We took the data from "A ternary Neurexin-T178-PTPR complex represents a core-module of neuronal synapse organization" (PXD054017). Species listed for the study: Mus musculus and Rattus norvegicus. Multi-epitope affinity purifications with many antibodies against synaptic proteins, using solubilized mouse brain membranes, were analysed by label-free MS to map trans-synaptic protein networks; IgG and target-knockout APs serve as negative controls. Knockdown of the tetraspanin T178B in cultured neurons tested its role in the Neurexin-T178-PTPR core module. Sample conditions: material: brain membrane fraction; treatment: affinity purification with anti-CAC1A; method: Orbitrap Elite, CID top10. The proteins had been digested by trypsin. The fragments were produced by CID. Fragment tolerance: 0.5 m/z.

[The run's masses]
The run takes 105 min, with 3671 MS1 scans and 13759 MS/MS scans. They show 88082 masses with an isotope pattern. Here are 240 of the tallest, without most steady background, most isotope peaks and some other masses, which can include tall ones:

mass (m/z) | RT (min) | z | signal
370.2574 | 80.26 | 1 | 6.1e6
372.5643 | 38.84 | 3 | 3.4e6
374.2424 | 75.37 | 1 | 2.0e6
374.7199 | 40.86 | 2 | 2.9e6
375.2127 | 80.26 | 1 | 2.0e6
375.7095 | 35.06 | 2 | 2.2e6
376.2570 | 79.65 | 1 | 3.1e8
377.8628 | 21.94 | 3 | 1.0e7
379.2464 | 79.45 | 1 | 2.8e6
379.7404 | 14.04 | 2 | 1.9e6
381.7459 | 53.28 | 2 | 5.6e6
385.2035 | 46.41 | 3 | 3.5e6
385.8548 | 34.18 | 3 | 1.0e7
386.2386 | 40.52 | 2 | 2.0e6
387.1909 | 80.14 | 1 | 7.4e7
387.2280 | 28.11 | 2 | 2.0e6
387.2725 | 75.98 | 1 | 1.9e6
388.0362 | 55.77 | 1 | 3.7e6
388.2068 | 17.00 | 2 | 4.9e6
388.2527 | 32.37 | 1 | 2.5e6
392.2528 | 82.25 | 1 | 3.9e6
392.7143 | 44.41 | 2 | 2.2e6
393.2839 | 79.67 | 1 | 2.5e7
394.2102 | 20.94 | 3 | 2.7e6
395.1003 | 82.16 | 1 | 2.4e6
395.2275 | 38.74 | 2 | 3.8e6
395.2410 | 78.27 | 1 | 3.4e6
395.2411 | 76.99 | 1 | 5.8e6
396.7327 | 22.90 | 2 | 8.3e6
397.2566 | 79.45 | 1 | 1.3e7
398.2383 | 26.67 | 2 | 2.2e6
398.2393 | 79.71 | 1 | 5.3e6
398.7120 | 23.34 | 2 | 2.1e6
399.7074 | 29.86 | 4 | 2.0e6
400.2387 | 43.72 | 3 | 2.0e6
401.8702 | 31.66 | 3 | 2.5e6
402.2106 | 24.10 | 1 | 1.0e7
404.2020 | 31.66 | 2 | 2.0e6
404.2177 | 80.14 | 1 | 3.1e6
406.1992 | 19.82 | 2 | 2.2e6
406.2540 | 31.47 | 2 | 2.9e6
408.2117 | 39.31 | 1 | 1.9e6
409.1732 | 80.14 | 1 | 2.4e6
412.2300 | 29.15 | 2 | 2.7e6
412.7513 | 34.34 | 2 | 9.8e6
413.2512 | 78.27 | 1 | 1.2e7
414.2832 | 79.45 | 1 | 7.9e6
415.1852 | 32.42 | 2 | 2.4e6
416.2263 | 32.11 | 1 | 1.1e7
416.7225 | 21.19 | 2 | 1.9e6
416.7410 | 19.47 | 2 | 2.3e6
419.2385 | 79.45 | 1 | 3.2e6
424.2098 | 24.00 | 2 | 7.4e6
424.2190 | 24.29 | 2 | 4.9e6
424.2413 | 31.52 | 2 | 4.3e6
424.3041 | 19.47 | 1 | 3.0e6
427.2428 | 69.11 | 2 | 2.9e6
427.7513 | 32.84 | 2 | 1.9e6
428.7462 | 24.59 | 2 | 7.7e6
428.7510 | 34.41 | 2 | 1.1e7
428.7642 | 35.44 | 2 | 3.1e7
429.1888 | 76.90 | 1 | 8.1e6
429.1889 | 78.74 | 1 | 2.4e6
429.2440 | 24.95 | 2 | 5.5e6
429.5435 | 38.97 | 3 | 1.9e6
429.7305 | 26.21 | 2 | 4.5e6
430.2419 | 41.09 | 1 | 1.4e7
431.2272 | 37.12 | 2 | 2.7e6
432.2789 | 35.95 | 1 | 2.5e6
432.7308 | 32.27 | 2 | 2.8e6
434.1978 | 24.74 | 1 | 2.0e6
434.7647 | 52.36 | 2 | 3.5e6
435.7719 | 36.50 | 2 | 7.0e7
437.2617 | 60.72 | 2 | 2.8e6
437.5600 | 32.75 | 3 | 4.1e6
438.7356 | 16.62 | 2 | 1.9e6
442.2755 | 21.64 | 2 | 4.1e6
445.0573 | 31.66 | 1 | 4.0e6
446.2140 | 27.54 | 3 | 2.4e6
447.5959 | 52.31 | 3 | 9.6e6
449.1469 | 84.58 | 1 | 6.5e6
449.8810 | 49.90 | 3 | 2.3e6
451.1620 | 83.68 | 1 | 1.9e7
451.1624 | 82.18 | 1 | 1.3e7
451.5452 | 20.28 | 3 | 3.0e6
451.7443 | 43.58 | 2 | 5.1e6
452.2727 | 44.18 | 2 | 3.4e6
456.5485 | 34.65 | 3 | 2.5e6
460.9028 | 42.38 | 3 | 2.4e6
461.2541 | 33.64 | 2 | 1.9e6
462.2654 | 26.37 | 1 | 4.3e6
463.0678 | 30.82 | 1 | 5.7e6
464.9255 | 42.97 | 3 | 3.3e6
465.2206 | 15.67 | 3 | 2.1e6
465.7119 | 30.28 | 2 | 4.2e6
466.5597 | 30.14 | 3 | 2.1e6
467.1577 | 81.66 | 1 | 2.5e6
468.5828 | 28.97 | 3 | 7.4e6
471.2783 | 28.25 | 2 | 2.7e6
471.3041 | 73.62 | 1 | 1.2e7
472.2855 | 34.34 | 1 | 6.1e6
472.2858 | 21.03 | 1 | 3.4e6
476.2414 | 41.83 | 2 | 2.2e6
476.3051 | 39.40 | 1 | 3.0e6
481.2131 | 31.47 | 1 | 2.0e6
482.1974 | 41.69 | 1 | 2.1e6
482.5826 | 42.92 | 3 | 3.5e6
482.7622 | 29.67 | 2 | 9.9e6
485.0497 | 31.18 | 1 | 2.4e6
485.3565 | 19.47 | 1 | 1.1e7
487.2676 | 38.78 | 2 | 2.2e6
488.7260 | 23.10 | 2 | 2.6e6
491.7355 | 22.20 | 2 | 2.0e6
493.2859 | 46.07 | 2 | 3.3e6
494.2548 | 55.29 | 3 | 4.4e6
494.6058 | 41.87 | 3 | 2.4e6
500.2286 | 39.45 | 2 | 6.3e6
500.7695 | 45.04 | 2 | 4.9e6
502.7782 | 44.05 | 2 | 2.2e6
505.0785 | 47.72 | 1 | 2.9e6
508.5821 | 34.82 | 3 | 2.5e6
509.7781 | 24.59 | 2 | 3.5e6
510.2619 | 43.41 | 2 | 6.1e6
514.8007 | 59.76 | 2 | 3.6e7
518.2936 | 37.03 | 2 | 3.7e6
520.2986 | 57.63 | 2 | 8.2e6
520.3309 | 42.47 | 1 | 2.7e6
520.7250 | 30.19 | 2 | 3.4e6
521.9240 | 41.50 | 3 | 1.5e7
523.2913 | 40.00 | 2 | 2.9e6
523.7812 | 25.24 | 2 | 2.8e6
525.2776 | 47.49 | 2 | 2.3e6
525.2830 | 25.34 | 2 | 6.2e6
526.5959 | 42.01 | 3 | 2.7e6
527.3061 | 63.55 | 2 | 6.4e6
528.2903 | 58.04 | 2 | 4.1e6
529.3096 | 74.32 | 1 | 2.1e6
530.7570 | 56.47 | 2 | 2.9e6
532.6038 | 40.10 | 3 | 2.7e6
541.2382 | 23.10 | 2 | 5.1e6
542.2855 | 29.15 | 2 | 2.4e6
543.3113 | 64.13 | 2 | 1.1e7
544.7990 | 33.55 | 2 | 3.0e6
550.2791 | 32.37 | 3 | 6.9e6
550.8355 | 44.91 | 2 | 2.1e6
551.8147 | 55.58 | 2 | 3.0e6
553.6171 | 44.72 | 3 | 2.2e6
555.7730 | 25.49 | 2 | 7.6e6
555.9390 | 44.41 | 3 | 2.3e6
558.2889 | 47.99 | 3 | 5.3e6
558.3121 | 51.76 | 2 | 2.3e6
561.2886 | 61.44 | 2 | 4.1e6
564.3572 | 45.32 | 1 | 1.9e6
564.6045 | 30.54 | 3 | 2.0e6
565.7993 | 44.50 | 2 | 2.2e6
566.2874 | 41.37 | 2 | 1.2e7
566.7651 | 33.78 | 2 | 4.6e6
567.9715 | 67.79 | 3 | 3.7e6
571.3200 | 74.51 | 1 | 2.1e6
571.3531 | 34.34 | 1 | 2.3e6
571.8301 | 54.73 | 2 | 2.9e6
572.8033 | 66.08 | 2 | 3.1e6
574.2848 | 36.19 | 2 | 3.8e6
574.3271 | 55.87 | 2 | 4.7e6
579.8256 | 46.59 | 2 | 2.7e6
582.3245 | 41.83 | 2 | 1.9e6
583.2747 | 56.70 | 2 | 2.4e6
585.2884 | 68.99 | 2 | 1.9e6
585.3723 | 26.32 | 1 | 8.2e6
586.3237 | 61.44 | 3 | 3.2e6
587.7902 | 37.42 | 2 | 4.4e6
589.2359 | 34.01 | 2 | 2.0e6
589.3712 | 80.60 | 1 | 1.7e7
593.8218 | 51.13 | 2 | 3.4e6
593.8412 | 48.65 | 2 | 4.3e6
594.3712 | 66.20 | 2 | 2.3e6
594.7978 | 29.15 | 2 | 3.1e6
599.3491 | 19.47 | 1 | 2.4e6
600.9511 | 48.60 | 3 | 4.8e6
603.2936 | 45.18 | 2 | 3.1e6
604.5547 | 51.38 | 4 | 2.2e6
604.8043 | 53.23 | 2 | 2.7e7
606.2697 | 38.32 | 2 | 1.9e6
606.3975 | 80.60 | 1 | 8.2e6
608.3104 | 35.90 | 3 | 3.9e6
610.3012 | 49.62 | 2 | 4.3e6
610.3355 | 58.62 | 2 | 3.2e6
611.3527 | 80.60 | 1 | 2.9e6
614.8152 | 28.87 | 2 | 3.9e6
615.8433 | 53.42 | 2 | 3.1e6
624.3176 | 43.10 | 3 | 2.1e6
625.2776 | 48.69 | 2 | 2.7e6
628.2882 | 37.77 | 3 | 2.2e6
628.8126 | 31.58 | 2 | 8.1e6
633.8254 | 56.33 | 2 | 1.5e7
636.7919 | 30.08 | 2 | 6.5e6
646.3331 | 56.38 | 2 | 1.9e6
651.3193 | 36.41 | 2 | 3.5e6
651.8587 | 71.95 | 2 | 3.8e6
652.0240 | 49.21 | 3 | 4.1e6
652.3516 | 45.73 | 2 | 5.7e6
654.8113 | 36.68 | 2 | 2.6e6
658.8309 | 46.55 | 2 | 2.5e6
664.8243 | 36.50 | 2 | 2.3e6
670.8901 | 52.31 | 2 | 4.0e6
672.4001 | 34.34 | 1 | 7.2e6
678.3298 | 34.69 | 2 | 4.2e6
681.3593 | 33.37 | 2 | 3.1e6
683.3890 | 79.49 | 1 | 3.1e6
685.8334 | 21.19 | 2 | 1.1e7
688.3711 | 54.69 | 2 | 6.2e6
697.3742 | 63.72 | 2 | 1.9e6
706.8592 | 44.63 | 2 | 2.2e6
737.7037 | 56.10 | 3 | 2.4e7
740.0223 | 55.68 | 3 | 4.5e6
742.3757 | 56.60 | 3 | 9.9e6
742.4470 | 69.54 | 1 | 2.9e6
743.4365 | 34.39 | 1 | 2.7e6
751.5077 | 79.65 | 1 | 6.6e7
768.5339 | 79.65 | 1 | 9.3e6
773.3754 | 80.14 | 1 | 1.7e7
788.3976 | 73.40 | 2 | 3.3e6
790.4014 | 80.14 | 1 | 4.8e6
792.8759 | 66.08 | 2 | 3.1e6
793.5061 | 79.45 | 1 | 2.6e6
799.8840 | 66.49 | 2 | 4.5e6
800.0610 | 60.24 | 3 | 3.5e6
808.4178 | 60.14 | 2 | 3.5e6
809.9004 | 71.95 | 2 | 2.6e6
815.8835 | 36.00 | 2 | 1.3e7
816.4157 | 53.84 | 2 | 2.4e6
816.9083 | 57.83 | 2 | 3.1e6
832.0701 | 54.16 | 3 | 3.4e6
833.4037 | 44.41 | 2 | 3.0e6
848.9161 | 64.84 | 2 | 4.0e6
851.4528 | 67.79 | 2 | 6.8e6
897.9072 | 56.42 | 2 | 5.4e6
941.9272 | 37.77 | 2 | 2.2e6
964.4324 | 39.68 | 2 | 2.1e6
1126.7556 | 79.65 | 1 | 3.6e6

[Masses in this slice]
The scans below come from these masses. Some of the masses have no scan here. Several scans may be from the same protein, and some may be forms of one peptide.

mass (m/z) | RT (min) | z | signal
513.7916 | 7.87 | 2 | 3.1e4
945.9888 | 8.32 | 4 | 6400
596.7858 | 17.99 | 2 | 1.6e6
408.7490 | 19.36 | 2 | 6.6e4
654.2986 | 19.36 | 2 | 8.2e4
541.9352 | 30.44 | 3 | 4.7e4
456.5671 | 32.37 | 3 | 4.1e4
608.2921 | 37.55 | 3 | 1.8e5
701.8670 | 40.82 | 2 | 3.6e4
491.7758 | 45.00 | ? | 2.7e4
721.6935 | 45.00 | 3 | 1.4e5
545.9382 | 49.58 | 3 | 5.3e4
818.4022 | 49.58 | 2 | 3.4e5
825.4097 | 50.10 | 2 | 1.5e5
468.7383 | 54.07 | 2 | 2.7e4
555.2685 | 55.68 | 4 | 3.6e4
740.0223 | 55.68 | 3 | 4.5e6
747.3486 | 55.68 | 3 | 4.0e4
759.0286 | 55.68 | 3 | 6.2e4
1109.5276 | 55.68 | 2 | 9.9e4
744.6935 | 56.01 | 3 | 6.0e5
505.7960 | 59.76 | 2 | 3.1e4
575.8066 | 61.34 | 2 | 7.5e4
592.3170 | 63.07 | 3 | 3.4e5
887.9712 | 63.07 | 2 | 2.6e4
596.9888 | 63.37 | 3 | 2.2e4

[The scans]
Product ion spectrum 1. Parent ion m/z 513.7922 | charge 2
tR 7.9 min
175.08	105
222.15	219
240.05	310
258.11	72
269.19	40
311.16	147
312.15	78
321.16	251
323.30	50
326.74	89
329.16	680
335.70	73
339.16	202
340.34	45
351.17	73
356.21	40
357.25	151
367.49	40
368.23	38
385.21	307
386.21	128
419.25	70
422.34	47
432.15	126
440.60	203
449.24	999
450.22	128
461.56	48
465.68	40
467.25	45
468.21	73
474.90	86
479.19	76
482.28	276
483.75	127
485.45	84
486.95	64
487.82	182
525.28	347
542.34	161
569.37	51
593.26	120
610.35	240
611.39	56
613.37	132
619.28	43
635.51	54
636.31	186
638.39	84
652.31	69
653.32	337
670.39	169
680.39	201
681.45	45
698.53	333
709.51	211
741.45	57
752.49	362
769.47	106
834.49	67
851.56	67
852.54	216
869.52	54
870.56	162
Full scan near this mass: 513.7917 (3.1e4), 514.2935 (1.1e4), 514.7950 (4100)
Annotated peaks: 175.08 (y1), 670.39 (y6), 335.70 (y6++), 769.47 (y7), 385.21 (y7++), 449.24 (y8++), 258.11 (b2), 357.25 (b3), 698.53 (b6), 852.54 (b8), 311.16 (y3-H2O), 752.49 (y7-NH3), 339.16 (b3-H2O), 680.39 (b6-H2O), 834.49 (b8-H2O), 329.16 (y3 or a3), 485.45 (y4 or b4), 525.28 (b5-NH3 or y5-NH3), 542.34 (y5 or b5)
Leading candidate: EKVQGRPGR (secure)

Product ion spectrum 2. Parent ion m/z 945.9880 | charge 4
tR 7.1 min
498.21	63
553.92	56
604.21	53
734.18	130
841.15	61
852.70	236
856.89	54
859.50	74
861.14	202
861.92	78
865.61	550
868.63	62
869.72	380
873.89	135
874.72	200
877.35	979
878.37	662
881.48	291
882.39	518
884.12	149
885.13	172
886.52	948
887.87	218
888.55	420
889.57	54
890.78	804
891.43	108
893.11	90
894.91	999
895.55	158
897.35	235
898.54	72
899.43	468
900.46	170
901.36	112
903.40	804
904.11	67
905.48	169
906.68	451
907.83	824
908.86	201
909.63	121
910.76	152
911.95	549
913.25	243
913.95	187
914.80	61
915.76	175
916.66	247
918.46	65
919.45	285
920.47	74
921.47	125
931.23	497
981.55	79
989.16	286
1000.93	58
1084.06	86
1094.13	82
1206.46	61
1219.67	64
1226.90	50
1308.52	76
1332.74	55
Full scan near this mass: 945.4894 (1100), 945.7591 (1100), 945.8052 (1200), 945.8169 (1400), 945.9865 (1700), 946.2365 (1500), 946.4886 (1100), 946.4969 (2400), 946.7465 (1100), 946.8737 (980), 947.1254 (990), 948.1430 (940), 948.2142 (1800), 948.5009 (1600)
Annotated peaks: none
Leading candidate: no confident match

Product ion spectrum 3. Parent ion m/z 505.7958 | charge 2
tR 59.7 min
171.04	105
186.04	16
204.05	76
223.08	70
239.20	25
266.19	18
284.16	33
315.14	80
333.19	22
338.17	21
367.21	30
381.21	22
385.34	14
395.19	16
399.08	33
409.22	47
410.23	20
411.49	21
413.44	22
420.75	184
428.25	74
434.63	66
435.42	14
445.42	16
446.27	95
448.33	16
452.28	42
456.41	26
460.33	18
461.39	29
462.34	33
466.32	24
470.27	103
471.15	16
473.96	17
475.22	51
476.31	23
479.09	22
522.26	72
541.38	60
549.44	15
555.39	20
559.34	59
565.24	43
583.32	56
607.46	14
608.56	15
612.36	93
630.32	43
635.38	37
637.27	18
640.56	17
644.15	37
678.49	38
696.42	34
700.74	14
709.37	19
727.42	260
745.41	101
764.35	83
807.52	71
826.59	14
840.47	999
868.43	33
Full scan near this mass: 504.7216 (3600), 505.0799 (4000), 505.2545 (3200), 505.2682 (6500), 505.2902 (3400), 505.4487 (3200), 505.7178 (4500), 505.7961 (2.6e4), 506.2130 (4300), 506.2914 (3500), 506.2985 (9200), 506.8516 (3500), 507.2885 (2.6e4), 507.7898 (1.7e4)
Annotated peaks: 204.05 (y2), 315.14 (y3), 428.25 (y4), 541.38 (y5), 612.36 (y6), 727.42 (y7), 840.47 (y8), 420.75 (y8++), 171.04 (b2), 284.16 (b3), 470.27 (b5), 583.32 (b6), 696.42 (b7), 807.52 (b8), 381.21 (b4-H2O), 452.28 (b5-H2O), 565.24 (b6-H2O), 678.49 (b7-H2O), 471.15 (b5 isotope)
Leading candidate: AVLDALLE(-h2o)GK (favoured); alternatively AVLD(-h2o)ALLEGK (outside chance)

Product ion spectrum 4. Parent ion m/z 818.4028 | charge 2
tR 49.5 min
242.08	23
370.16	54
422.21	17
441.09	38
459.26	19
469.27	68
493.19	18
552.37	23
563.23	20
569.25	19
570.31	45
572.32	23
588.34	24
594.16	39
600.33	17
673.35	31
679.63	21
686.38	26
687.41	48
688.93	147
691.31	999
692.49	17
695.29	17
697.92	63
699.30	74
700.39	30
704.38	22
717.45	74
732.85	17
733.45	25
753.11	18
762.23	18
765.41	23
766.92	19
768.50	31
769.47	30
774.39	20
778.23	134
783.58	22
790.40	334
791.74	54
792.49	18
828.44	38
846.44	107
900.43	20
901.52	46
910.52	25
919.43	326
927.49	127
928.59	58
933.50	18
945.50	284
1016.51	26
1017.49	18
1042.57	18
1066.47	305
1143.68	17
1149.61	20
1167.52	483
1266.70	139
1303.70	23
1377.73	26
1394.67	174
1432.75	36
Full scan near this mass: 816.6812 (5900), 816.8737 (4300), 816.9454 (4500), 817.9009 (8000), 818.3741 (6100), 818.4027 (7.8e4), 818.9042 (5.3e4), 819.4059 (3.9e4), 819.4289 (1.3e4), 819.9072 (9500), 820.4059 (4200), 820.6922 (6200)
Annotated peaks: 493.19 (y4), 594.16 (y5), 691.31 (y6), 790.40 (y7), 919.43 (y8), 1066.47 (y9), 1167.52 (y10), 1266.70 (y11), 1394.67 (y12), 697.92 (y12++), 242.08 (b2), 370.16 (b3), 469.27 (b4), 570.31 (b5), 717.45 (b6), 846.44 (b7), 945.50 (b8), 1042.57 (b9), 1303.70 (b11), 1432.75 (b12), 673.35 (y6-H2O), 901.52 (y8-H2O), 1377.73 (y12-NH3), 688.93 (y12-H2O++), 552.37 (b5-H2O), 699.30 (b6-H2O), 828.44 (b7-H2O), 927.49 (b8-H2O), 692.49 (y6 isotope)
Leading candidate: LQQVTFEVPTC(cam)EGK (secure)

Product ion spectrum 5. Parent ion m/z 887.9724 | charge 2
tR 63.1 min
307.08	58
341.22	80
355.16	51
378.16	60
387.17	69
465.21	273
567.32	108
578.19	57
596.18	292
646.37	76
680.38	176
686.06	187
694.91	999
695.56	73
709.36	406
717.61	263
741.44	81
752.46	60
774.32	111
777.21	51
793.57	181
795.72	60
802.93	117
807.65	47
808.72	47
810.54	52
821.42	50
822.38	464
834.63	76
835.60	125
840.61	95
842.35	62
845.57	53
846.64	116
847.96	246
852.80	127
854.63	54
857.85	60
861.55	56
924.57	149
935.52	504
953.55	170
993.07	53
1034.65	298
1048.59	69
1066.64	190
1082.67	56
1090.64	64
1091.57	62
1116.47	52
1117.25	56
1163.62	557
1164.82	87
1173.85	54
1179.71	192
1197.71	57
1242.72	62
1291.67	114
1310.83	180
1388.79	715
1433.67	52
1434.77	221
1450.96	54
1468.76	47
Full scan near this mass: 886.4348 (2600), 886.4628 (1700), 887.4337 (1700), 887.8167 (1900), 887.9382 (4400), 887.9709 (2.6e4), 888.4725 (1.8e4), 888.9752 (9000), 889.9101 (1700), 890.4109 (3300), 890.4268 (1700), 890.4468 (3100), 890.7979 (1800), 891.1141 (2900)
Annotated peaks: 307.08 (y2), 378.16 (y3), 465.21 (y4), 596.18 (y5), 709.36 (y6), 822.38 (y7), 935.52 (y8), 1034.65 (y9), 1163.62 (y10), 1291.67 (y11), 646.37 (y11++), 1388.79 (y12), 694.91 (y12++), 752.46 (y13++), 802.93 (y14++), 387.17 (b4), 741.44 (b7), 840.61 (b8), 953.55 (b9), 1066.64 (b10), 1179.71 (b11), 1310.83 (b12), 1468.76 (b14), 578.19 (y5-H2O), 686.06 (y12-H2O++), 1048.59 (b10-H2O), 1450.96 (b14-H2O)
Leading candidate: VATDPKEVLLLMSAC(cam)K (secure)

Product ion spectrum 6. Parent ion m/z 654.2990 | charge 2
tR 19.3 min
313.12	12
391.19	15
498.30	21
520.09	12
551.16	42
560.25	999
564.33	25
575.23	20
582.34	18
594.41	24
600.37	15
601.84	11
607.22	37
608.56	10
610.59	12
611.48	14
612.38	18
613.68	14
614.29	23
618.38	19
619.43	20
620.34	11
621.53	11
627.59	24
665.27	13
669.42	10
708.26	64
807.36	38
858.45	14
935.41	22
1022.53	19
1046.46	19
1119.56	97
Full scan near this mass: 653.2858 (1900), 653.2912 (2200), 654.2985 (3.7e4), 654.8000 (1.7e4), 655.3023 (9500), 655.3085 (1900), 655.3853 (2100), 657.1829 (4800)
Annotated peaks: 391.19 (y3), 607.22 (y5), 708.26 (y6), 807.36 (y7), 935.41 (y8), 1119.56 (y10), 560.25 (y10++), 1046.46 (b10), 551.16 (y10-H2O++)
Leading candidate: STPSQVTSEEKD (secure)

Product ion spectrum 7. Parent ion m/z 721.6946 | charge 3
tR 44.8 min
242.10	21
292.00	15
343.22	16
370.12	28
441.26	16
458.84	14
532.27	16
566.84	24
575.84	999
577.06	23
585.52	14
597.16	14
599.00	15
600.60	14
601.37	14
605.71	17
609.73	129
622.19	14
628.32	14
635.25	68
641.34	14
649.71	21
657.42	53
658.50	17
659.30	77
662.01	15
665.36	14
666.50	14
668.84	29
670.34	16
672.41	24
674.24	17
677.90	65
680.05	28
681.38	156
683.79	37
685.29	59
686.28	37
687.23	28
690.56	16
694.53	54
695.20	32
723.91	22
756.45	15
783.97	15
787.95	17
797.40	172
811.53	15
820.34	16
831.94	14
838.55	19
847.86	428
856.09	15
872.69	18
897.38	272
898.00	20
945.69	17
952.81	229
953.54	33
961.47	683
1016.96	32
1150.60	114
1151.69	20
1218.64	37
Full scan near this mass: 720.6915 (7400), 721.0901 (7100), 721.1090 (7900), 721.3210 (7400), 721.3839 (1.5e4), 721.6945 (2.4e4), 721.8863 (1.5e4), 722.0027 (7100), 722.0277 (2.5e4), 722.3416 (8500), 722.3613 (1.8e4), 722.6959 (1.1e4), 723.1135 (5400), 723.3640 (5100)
Annotated peaks: 1218.64 (y10), 609.73 (y10++), 797.40 (y13++), 847.86 (y14++), 897.38 (y15++), 961.47 (y16++), 242.10 (b2), 370.12 (b3), 952.81 (y16-H2O++ or y16-NH3++)
Leading candidate: LQQVTFEVPTC(pam)EGKEQQK (outside chance)

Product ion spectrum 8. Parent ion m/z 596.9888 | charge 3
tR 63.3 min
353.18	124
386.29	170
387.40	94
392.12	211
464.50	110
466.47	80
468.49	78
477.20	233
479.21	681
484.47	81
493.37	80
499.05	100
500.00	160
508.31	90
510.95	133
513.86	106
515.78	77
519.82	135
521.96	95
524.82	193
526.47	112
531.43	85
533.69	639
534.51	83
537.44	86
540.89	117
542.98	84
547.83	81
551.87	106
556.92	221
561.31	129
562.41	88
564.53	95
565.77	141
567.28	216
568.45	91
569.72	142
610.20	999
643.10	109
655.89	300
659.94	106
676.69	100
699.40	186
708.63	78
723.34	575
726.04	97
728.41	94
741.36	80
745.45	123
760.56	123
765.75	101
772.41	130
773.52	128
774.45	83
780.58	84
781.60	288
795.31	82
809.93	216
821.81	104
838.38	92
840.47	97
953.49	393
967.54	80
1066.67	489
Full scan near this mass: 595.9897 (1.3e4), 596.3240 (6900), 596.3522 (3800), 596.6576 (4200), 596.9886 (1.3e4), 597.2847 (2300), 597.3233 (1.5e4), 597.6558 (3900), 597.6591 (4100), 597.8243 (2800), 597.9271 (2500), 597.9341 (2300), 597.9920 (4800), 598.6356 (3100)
Compared with scan 5, the neutral mass is about 14.01 Da heavier. Shared peaks include scan 5's b7, b8, b9 and b10. Moved by the same mass, divided by the ion's charge: that scan's y3 to 392.12, y4 to 479.21, y5 to 610.20, y6 to 723.34, y14++ to 809.93.
Annotated peaks: 392.12 (y3), 479.21 (y4), 610.20 (y5), 723.34 (y6), 809.93 (y14++), 741.36 (b7), 840.47 (b8), 953.49 (b9), 477.20 (b9++), 1066.67 (b10), 533.69 (b10++), 655.89 (b12++), 699.40 (b13++), 821.81 (b15++), 515.78 (y9-H2O++), 726.04 (b14-H2O++), 524.82 (y9++ or b10-H2O++)
Leading candidate: VATDPKEVLLLMSAC(pam)K (favoured)

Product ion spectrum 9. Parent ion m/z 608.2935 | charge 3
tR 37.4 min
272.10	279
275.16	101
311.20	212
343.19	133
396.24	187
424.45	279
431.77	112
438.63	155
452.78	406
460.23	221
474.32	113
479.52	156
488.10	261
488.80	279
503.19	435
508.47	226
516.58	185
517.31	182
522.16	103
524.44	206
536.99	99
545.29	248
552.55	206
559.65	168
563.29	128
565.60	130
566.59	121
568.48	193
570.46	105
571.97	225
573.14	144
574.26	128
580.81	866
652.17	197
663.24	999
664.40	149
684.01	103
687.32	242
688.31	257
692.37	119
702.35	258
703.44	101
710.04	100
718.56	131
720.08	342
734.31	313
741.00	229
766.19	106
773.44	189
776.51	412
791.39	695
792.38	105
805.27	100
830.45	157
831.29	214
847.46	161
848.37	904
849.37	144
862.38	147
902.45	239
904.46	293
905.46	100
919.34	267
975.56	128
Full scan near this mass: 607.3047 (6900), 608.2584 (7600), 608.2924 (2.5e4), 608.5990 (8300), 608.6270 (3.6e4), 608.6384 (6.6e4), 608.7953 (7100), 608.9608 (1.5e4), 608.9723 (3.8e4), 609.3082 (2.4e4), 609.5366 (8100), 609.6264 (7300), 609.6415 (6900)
Annotated peaks: 272.10 (y2), 343.19 (y3), 503.19 (y4), 663.24 (y5), 734.31 (y6), 848.37 (y7), 919.34 (y8), 460.23 (y8++), 862.38 (y15++), 311.20 (b5++), 791.39 (b7), 396.24 (b7++), 904.46 (b8), 452.78 (b8++), 975.56 (b9), 545.29 (b10++), 580.81 (b11++), 741.00 (b13++), 776.51 (b14++), 831.29 (y7-NH3), 702.35 (b6-H2O), 692.37 (a6), 664.40 (y5 isotope), 703.44 (b6-H2O isotope), 792.38 (b7 isotope), 849.37 (y7 isotope), 905.46 (b8 isotope)
Leading candidate: VRDSYVAIANAC(cam)C(cam)APR (secure)

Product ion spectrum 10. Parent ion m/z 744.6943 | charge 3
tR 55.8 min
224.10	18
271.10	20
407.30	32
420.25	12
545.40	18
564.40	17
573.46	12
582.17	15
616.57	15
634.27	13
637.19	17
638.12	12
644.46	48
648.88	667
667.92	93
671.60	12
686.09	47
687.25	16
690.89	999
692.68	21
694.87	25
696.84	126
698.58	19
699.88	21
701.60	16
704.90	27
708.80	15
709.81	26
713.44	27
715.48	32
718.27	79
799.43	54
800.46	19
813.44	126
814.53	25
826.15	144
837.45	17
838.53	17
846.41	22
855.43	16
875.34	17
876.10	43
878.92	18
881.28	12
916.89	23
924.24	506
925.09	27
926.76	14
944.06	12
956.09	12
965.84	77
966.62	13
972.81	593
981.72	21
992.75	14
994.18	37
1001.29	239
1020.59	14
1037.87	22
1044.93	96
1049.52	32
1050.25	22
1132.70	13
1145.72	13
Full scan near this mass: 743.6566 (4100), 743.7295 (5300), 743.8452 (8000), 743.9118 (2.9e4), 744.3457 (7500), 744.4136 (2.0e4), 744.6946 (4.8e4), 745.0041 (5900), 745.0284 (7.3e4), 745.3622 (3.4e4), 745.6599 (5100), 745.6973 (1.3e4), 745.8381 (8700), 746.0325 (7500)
Annotated peaks: 813.44 (y7), 407.30 (y7++), 694.87 (y12++), 826.15 (y14++), 924.24 (y16++), 972.81 (y17++), 648.88 (y17+++), 1001.29 (y18++), 667.92 (y18+++), 1044.93 (y19++), 696.84 (y19+++), 690.89 (y19-H2O+++), 271.10 (b4-H2O), 814.53 (y7 isotope)
Leading candidate: GSSGPPVYVDLAYIPNHC(pam)SGK (favoured)

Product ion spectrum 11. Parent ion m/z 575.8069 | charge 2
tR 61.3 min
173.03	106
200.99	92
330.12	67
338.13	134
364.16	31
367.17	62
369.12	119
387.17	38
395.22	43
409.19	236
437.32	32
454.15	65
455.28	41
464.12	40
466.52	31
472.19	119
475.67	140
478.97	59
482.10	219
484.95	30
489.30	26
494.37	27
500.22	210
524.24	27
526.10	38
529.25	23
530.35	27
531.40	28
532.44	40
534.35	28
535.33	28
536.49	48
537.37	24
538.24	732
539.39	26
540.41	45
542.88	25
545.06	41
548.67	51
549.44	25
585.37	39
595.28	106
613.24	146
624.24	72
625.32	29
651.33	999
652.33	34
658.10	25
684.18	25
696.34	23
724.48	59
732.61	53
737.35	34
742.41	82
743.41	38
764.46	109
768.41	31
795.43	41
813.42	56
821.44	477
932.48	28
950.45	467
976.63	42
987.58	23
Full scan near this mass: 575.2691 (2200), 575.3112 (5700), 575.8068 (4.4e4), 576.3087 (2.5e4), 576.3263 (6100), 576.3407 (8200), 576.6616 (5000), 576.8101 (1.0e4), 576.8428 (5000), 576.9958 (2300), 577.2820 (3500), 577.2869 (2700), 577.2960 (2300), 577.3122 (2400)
Annotated peaks: 338.13 (y2), 409.19 (y3), 538.24 (y4), 651.33 (y5), 764.46 (y6), 821.44 (y7), 950.45 (y8), 475.67 (y8++), 200.99 (b2), 330.12 (b3), 387.17 (b4), 500.22 (b5), 613.24 (b6), 742.41 (b7), 813.42 (b8), 932.48 (y8-H2O), 369.12 (b4-H2O), 482.10 (b5-H2O), 595.28 (b6-H2O), 795.43 (b8-H2O), 173.03 (a2), 472.19 (a5), 585.37 (a6), 539.39 (y4 isotope), 652.33 (y5 isotope), 743.41 (b7 isotope)
Leading candidate: SLEGLIEAYR (secure)

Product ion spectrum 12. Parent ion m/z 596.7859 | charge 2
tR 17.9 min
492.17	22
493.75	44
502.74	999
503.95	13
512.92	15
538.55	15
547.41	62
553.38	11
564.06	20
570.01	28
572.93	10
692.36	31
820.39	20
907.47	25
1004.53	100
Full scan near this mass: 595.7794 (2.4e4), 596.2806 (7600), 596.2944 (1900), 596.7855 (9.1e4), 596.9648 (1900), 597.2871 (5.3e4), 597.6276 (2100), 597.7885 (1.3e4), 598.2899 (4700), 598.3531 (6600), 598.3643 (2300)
Against scan 6, the neutral mass is about 115.03 Da lighter. Shifted by that mass, divided by the ion's charge: that scan's y5 to 492.17 (y4 here), y7 to 692.36 (y6 here), y10 to 1004.53 (y9 here), y10++ to 502.74 (y9++ here).
Annotated peaks: 492.17 (y4), 692.36 (y6), 907.47 (y8), 1004.53 (y9), 502.74 (y9++), 493.75 (y9-H2O++)
Leading candidate: STPSQVTSEEK (secure)

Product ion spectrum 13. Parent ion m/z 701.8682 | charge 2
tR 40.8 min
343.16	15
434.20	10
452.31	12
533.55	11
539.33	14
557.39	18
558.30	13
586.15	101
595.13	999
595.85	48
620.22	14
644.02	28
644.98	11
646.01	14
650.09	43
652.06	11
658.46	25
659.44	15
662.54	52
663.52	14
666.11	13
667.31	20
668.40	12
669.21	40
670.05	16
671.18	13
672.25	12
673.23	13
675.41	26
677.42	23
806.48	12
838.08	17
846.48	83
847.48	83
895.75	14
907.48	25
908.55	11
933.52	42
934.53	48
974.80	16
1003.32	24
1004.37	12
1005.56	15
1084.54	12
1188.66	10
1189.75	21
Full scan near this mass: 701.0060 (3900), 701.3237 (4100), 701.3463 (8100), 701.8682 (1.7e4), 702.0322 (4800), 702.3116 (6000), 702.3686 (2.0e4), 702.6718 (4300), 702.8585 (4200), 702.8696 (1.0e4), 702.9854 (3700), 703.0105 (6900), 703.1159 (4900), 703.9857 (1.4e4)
Annotated peaks: 662.54 (y6), 846.48 (y8), 933.52 (y9), 595.13 (y12++), 586.15 (y12-H2O++), 663.52 (y6 isotope)
Leading candidate: TLPSASPSPGYLGR (secure)

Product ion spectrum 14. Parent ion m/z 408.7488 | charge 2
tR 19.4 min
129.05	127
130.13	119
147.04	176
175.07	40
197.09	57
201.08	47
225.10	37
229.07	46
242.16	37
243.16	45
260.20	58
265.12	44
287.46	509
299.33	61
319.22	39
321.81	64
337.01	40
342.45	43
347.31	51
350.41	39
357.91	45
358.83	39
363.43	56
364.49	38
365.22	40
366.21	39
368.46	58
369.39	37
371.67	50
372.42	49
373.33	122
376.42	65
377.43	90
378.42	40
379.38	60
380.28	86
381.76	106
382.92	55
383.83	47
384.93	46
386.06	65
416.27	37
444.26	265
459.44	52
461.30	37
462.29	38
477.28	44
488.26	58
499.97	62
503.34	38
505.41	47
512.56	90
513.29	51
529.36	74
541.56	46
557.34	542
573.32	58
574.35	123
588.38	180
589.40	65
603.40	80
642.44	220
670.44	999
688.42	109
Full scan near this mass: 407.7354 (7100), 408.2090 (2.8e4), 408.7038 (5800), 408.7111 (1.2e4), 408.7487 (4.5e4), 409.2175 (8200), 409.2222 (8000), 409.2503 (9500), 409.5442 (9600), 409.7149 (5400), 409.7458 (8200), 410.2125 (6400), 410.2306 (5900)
Annotated peaks: 147.04 (y1), 260.20 (y2), 373.33 (y3), 573.32 (y5), 287.46 (y5++), 557.34 (b5), 670.44 (b6), 243.16 (y2-NH3), 129.05 (y1-H2O or a1), 444.26 (b4 or y4), 642.44 (y6-H2O or a6)
Leading candidate: RSEALLK (probable)

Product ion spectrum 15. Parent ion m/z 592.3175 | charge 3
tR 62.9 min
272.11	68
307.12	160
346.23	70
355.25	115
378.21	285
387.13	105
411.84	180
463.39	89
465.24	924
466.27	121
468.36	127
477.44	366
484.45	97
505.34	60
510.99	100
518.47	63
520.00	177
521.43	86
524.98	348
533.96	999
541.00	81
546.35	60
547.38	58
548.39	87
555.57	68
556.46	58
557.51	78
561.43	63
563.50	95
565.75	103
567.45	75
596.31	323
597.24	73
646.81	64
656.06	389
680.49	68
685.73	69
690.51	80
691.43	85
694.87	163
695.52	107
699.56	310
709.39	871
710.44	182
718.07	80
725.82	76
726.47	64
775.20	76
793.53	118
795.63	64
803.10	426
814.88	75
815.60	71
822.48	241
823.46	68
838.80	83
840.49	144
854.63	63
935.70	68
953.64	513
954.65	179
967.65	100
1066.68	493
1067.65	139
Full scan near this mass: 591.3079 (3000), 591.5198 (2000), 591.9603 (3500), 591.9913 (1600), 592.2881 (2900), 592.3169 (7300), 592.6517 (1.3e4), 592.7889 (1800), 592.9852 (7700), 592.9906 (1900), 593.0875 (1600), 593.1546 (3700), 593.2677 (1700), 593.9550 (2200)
Same neutral mass as scan 5, in a different charge state and at about the same time. Shared peaks include scan 5's y2, y3, y4, y5, y6, y7, y12++ and y14++.
Annotated peaks: 307.12 (y2), 378.21 (y3), 465.24 (y4), 596.31 (y5), 709.39 (y6), 355.25 (y6++), 822.48 (y7), 694.87 (y12++), 803.10 (y14++), 838.80 (y15++), 272.11 (b3), 387.13 (b4), 840.49 (b8), 953.64 (b9), 477.44 (b9++), 1066.68 (b10), 533.96 (b10++), 656.06 (b12++), 699.56 (b13++), 814.88 (b15++), 524.98 (b10-H2O++), 690.51 (b13-H2O++), 411.84 (y7++ or b8-H2O++), 468.36 (y8++ or b9-H2O++), 597.24 (y5 isotope), 710.44 (y6 isotope), 954.65 (b9 isotope), 1067.65 (b10 isotope)
Leading candidate: VATDPKEVLLLMSAC(cam)K (secure)

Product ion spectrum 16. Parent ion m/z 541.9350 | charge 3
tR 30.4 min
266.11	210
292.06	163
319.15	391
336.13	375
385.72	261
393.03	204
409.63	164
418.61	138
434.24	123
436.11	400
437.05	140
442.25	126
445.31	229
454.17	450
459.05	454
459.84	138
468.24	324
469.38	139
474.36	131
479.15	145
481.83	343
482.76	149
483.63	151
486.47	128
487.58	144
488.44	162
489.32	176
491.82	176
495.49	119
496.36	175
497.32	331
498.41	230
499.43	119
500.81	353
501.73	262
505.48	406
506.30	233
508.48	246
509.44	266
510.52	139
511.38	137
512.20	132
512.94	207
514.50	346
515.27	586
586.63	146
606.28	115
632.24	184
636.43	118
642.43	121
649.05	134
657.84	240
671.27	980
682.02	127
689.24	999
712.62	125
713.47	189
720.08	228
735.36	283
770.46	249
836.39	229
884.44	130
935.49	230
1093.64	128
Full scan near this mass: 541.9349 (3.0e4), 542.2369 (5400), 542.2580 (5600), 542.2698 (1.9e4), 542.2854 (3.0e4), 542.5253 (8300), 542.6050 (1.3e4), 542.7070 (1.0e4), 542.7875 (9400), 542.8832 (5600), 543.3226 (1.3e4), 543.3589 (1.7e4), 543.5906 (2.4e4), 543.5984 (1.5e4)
Annotated peaks: 319.15 (y3), 434.24 (y4), 632.24 (y6), 689.24 (y7), 445.31 (y9++), 292.06 (b2), 606.28 (b5), 735.36 (b6), 836.39 (b7), 418.61 (b7++), 935.49 (b8), 468.24 (b8++), 1093.64 (b10)
Leading candidate: YKNSLETVGTPDSGR (secure)

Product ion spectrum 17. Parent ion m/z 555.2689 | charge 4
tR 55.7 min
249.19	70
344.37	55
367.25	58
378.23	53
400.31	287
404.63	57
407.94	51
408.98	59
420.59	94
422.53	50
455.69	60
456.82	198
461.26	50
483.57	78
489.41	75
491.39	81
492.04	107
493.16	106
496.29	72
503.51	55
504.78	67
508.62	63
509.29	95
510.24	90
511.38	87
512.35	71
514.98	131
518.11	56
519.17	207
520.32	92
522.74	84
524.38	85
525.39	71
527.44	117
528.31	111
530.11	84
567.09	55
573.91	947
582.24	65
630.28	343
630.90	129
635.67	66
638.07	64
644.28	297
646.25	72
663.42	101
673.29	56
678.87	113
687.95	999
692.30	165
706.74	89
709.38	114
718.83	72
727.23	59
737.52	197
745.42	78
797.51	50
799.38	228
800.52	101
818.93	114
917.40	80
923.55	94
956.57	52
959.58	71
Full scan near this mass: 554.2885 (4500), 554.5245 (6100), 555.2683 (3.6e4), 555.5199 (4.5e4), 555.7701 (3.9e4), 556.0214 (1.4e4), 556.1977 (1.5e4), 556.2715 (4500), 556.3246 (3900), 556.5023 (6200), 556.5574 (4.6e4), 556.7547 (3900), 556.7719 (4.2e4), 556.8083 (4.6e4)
Annotated peaks: 799.38 (y7), 400.31 (y7++), 456.82 (y8++), 573.91 (y10++), 630.28 (y11++), 687.95 (y12++), 737.52 (y13++), 492.04 (y13+++), 818.93 (y14++), 917.40 (y16++), 644.28 (y17+++), 692.30 (y19+++), 582.24 (b7), 745.42 (b8), 959.58 (b10), 800.52 (y7 isotope)
Leading candidate: GSSGPPVYVDLAYIPNHC(cam)SGK (secure)

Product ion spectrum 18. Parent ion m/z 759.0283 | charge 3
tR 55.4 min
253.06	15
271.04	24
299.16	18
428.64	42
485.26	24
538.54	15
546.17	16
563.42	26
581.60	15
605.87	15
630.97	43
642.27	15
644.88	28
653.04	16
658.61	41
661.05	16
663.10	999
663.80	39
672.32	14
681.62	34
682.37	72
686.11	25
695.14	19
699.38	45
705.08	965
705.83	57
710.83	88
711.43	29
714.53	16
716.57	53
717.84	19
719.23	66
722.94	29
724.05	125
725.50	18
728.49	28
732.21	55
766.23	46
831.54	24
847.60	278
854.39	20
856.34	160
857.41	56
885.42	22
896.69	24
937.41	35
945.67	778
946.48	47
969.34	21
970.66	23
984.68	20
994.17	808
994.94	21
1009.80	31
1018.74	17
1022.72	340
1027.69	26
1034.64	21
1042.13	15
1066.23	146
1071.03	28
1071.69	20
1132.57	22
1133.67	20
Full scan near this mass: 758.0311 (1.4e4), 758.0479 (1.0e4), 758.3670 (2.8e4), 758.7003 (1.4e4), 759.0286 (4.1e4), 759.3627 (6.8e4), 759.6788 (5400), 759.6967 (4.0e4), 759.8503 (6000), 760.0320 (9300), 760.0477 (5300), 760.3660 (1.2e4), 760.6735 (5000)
Relative to scan 17, this peptide measures about 57.02 Da heavier. Shifted by that mass, divided by the ion's charge: scan 17's y7 to 856.34, y8++ to 485.26, y12++ to 716.57, y14++ to 847.60, y16++ to 945.67.
Annotated peaks: 856.34 (y7), 969.34 (y8), 485.26 (y8++), 1132.57 (y9), 716.57 (y12++), 847.60 (y14++), 945.67 (y16++), 994.17 (y17++), 663.10 (y17+++), 1022.72 (y18++), 1066.23 (y19++), 710.83 (b14++), 271.04 (b4-H2O), 857.41 (y7 isotope), 1133.67 (y9 isotope)
Leading candidate: GSSGPPVYVDLAYIPNH(cam)C(cam)SGK (favoured)

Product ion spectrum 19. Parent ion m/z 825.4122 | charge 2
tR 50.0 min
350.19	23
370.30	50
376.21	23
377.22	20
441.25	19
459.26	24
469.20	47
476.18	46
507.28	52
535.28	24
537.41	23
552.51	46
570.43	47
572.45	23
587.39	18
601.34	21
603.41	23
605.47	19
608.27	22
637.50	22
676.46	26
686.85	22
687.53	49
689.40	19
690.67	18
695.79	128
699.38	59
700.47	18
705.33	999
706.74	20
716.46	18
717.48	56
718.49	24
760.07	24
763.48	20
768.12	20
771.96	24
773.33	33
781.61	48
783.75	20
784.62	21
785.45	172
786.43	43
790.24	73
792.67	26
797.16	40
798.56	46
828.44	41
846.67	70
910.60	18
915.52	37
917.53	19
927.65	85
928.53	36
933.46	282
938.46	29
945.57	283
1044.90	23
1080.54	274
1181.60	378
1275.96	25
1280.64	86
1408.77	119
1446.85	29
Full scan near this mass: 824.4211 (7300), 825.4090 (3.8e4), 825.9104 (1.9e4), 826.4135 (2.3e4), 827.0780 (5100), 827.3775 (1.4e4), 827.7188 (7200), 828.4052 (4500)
Against scan 4, the neutral mass is about 14.02 Da heavier. Recurring here: scan 4's b3, b4, b5, b6 and b8. Moved by the same mass: that scan's b12 to 1446.85, y4 to 507.28, y5 to 608.27, y6 to 705.33, y8 to 933.46.
Annotated peaks: 507.28 (y4), 608.27 (y5), 705.33 (y6), 933.46 (y8), 1080.54 (y9), 1181.60 (y10), 1280.64 (y11), 1408.77 (y12), 370.30 (b3), 469.20 (b4), 570.43 (b5), 717.48 (b6), 945.57 (b8), 1446.85 (b12), 915.52 (y8-H2O), 695.79 (y12-H2O++), 552.51 (b5-H2O), 699.38 (b6-H2O), 828.44 (b7-H2O), 927.65 (b8-H2O), 718.49 (b6 isotope)
Leading candidate: LQQVTFEVPTC(pam)EGK (favoured)

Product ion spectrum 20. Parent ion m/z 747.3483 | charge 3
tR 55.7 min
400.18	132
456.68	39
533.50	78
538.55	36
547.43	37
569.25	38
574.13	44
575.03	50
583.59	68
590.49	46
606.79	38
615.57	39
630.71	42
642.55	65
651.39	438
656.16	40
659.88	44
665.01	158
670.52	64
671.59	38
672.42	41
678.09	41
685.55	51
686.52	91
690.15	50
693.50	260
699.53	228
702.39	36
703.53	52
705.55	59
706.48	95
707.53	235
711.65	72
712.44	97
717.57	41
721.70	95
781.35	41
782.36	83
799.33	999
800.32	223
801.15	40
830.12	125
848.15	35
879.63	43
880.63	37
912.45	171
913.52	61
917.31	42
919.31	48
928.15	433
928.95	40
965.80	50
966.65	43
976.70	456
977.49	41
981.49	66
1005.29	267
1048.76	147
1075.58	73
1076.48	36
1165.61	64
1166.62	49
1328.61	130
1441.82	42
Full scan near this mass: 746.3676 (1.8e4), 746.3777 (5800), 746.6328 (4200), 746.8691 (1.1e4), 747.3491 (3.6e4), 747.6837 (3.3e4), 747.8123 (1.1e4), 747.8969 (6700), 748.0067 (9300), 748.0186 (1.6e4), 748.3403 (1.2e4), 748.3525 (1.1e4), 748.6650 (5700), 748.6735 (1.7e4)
Compared with scan 17, this peptide measures about 21.98 Da heavier. Shared peaks include scan 17's y7 and y7++. Shifted by that mass, divided by the ion's charge: that scan's b10 to 981.49, y14++ to 830.12, y16++ to 928.15, y17+++ to 651.39.
Annotated peaks: 702.39 (y6), 799.33 (y7), 400.18 (y7++), 912.45 (y8), 1075.58 (y9), 830.12 (y14++), 879.63 (y15++), 928.15 (y16++), 976.70 (y17++), 651.39 (y17+++), 1005.29 (y18++), 1048.76 (y19++), 981.49 (b10), 1165.61 (b12), 1328.61 (b13), 665.01 (b13++), 1441.82 (b14), 721.70 (b14++), 781.35 (y7-H2O), 782.36 (y7-NH3), 693.50 (y19-H2O+++), 712.44 (b14-H2O++), 800.32 (y7 isotope), 913.52 (y8 isotope), 1166.62 (b12 isotope)
Leading candidate: GSSGPPVYVDLAYIPNHC(cam)SGK with a sodium ion in place of a proton (+21.982 Da); the site is not settled (probable)

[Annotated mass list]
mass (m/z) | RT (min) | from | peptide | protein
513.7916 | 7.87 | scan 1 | EKVQGRPGR | Map1a
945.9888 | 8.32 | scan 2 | unlabelled | -
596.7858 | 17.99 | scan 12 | STPSQVTSEEK | Map1a
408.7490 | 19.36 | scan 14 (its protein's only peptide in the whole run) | RSEALLK | Gcfc2 (or a close relative) (rests on one peptide)
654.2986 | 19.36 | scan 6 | STPSQVTSEEKD | Map1a
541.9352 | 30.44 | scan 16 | YKNSLETVGTPDSGR | Syt7
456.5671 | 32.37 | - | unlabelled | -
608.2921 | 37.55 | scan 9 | VRDSYVAIANAC(cam)C(cam)APR | Slc32a1
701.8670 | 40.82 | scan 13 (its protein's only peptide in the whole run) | TLPSASPSPGYLGR | Adra1b (rests on one peptide)
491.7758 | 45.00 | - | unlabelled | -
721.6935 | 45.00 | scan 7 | LQQVTFEVPTC(pam)EGKEQQK (only a guess) | Synpr (or a close relative), if the peptide is right
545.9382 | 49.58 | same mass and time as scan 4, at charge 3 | LQQVTFEVPTC(cam)EGK | Synpr (or a close relative)
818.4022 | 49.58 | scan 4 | LQQVTFEVPTC(cam)EGK | Synpr (or a close relative)
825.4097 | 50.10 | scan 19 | LQQVTFEVPTC(pam)EGK (uncertain) | Synpr (or a close relative), if the peptide is right
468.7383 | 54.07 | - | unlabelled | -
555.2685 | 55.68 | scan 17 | GSSGPPVYVDLAYIPNHC(cam)SGK | Map1a
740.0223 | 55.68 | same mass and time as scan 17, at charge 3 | GSSGPPVYVDLAYIPNHC(cam)SGK | Map1a
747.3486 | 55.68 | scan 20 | GSSGPPVYVDLAYIPNHC(cam)SGK + a sodium ion in place of a proton (+21.982 Da) (site open) | Map1a
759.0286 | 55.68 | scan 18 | GSSGPPVYVDLAYIPNH(cam)C(cam)SGK (uncertain) | Map1a, if the peptide is right
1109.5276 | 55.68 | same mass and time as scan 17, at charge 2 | GSSGPPVYVDLAYIPNHC(cam)SGK | Map1a
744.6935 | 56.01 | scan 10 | GSSGPPVYVDLAYIPNHC(pam)SGK (uncertain) | Map1a, if the peptide is right
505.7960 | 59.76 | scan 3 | AVLDALLE(-h2o)GK (site uncertain) | Map1a (or a close relative)
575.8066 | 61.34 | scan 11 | SLEGLIEAYR | Slc32a1
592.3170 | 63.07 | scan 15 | VATDPKEVLLLMSAC(cam)K | Synpr (or a close relative)
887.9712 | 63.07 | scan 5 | VATDPKEVLLLMSAC(cam)K | Synpr (or a close relative)
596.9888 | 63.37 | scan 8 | VATDPKEVLLLMSAC(pam)K (uncertain) | Synpr (or a close relative), if the peptide is right

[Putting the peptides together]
- Scans 1, 3, 6, 12, 17 and 20: 5 peptides of Microtubule-associated protein 1A (Map1a, Q9QYR6, Mus musculus). These scans cover residues 2573-2581, 2623-2634, 2658-2678 and 2708-2717 of its 2776 residues. 1 of the peptides could also come from a close relative. Scans 10 and 18 may belong here too.
- Scans 4, 5 and 15: 2 peptides of Isoform 2 of Synaptoporin (Synpr, Q8BGN8-2, Mus musculus). These scans cover residues 71-84 and 164-179 of its 285 residues. Each could also come from a close relative. Scans 7, 8 and 19 may belong here too.
- Scans 9 and 11: 2 peptides of Vesicular inhibitory amino acid transporter (Slc32a1, O35633, Mus musculus). These scans cover residues 182-197 and 511-520 of its 525 residues.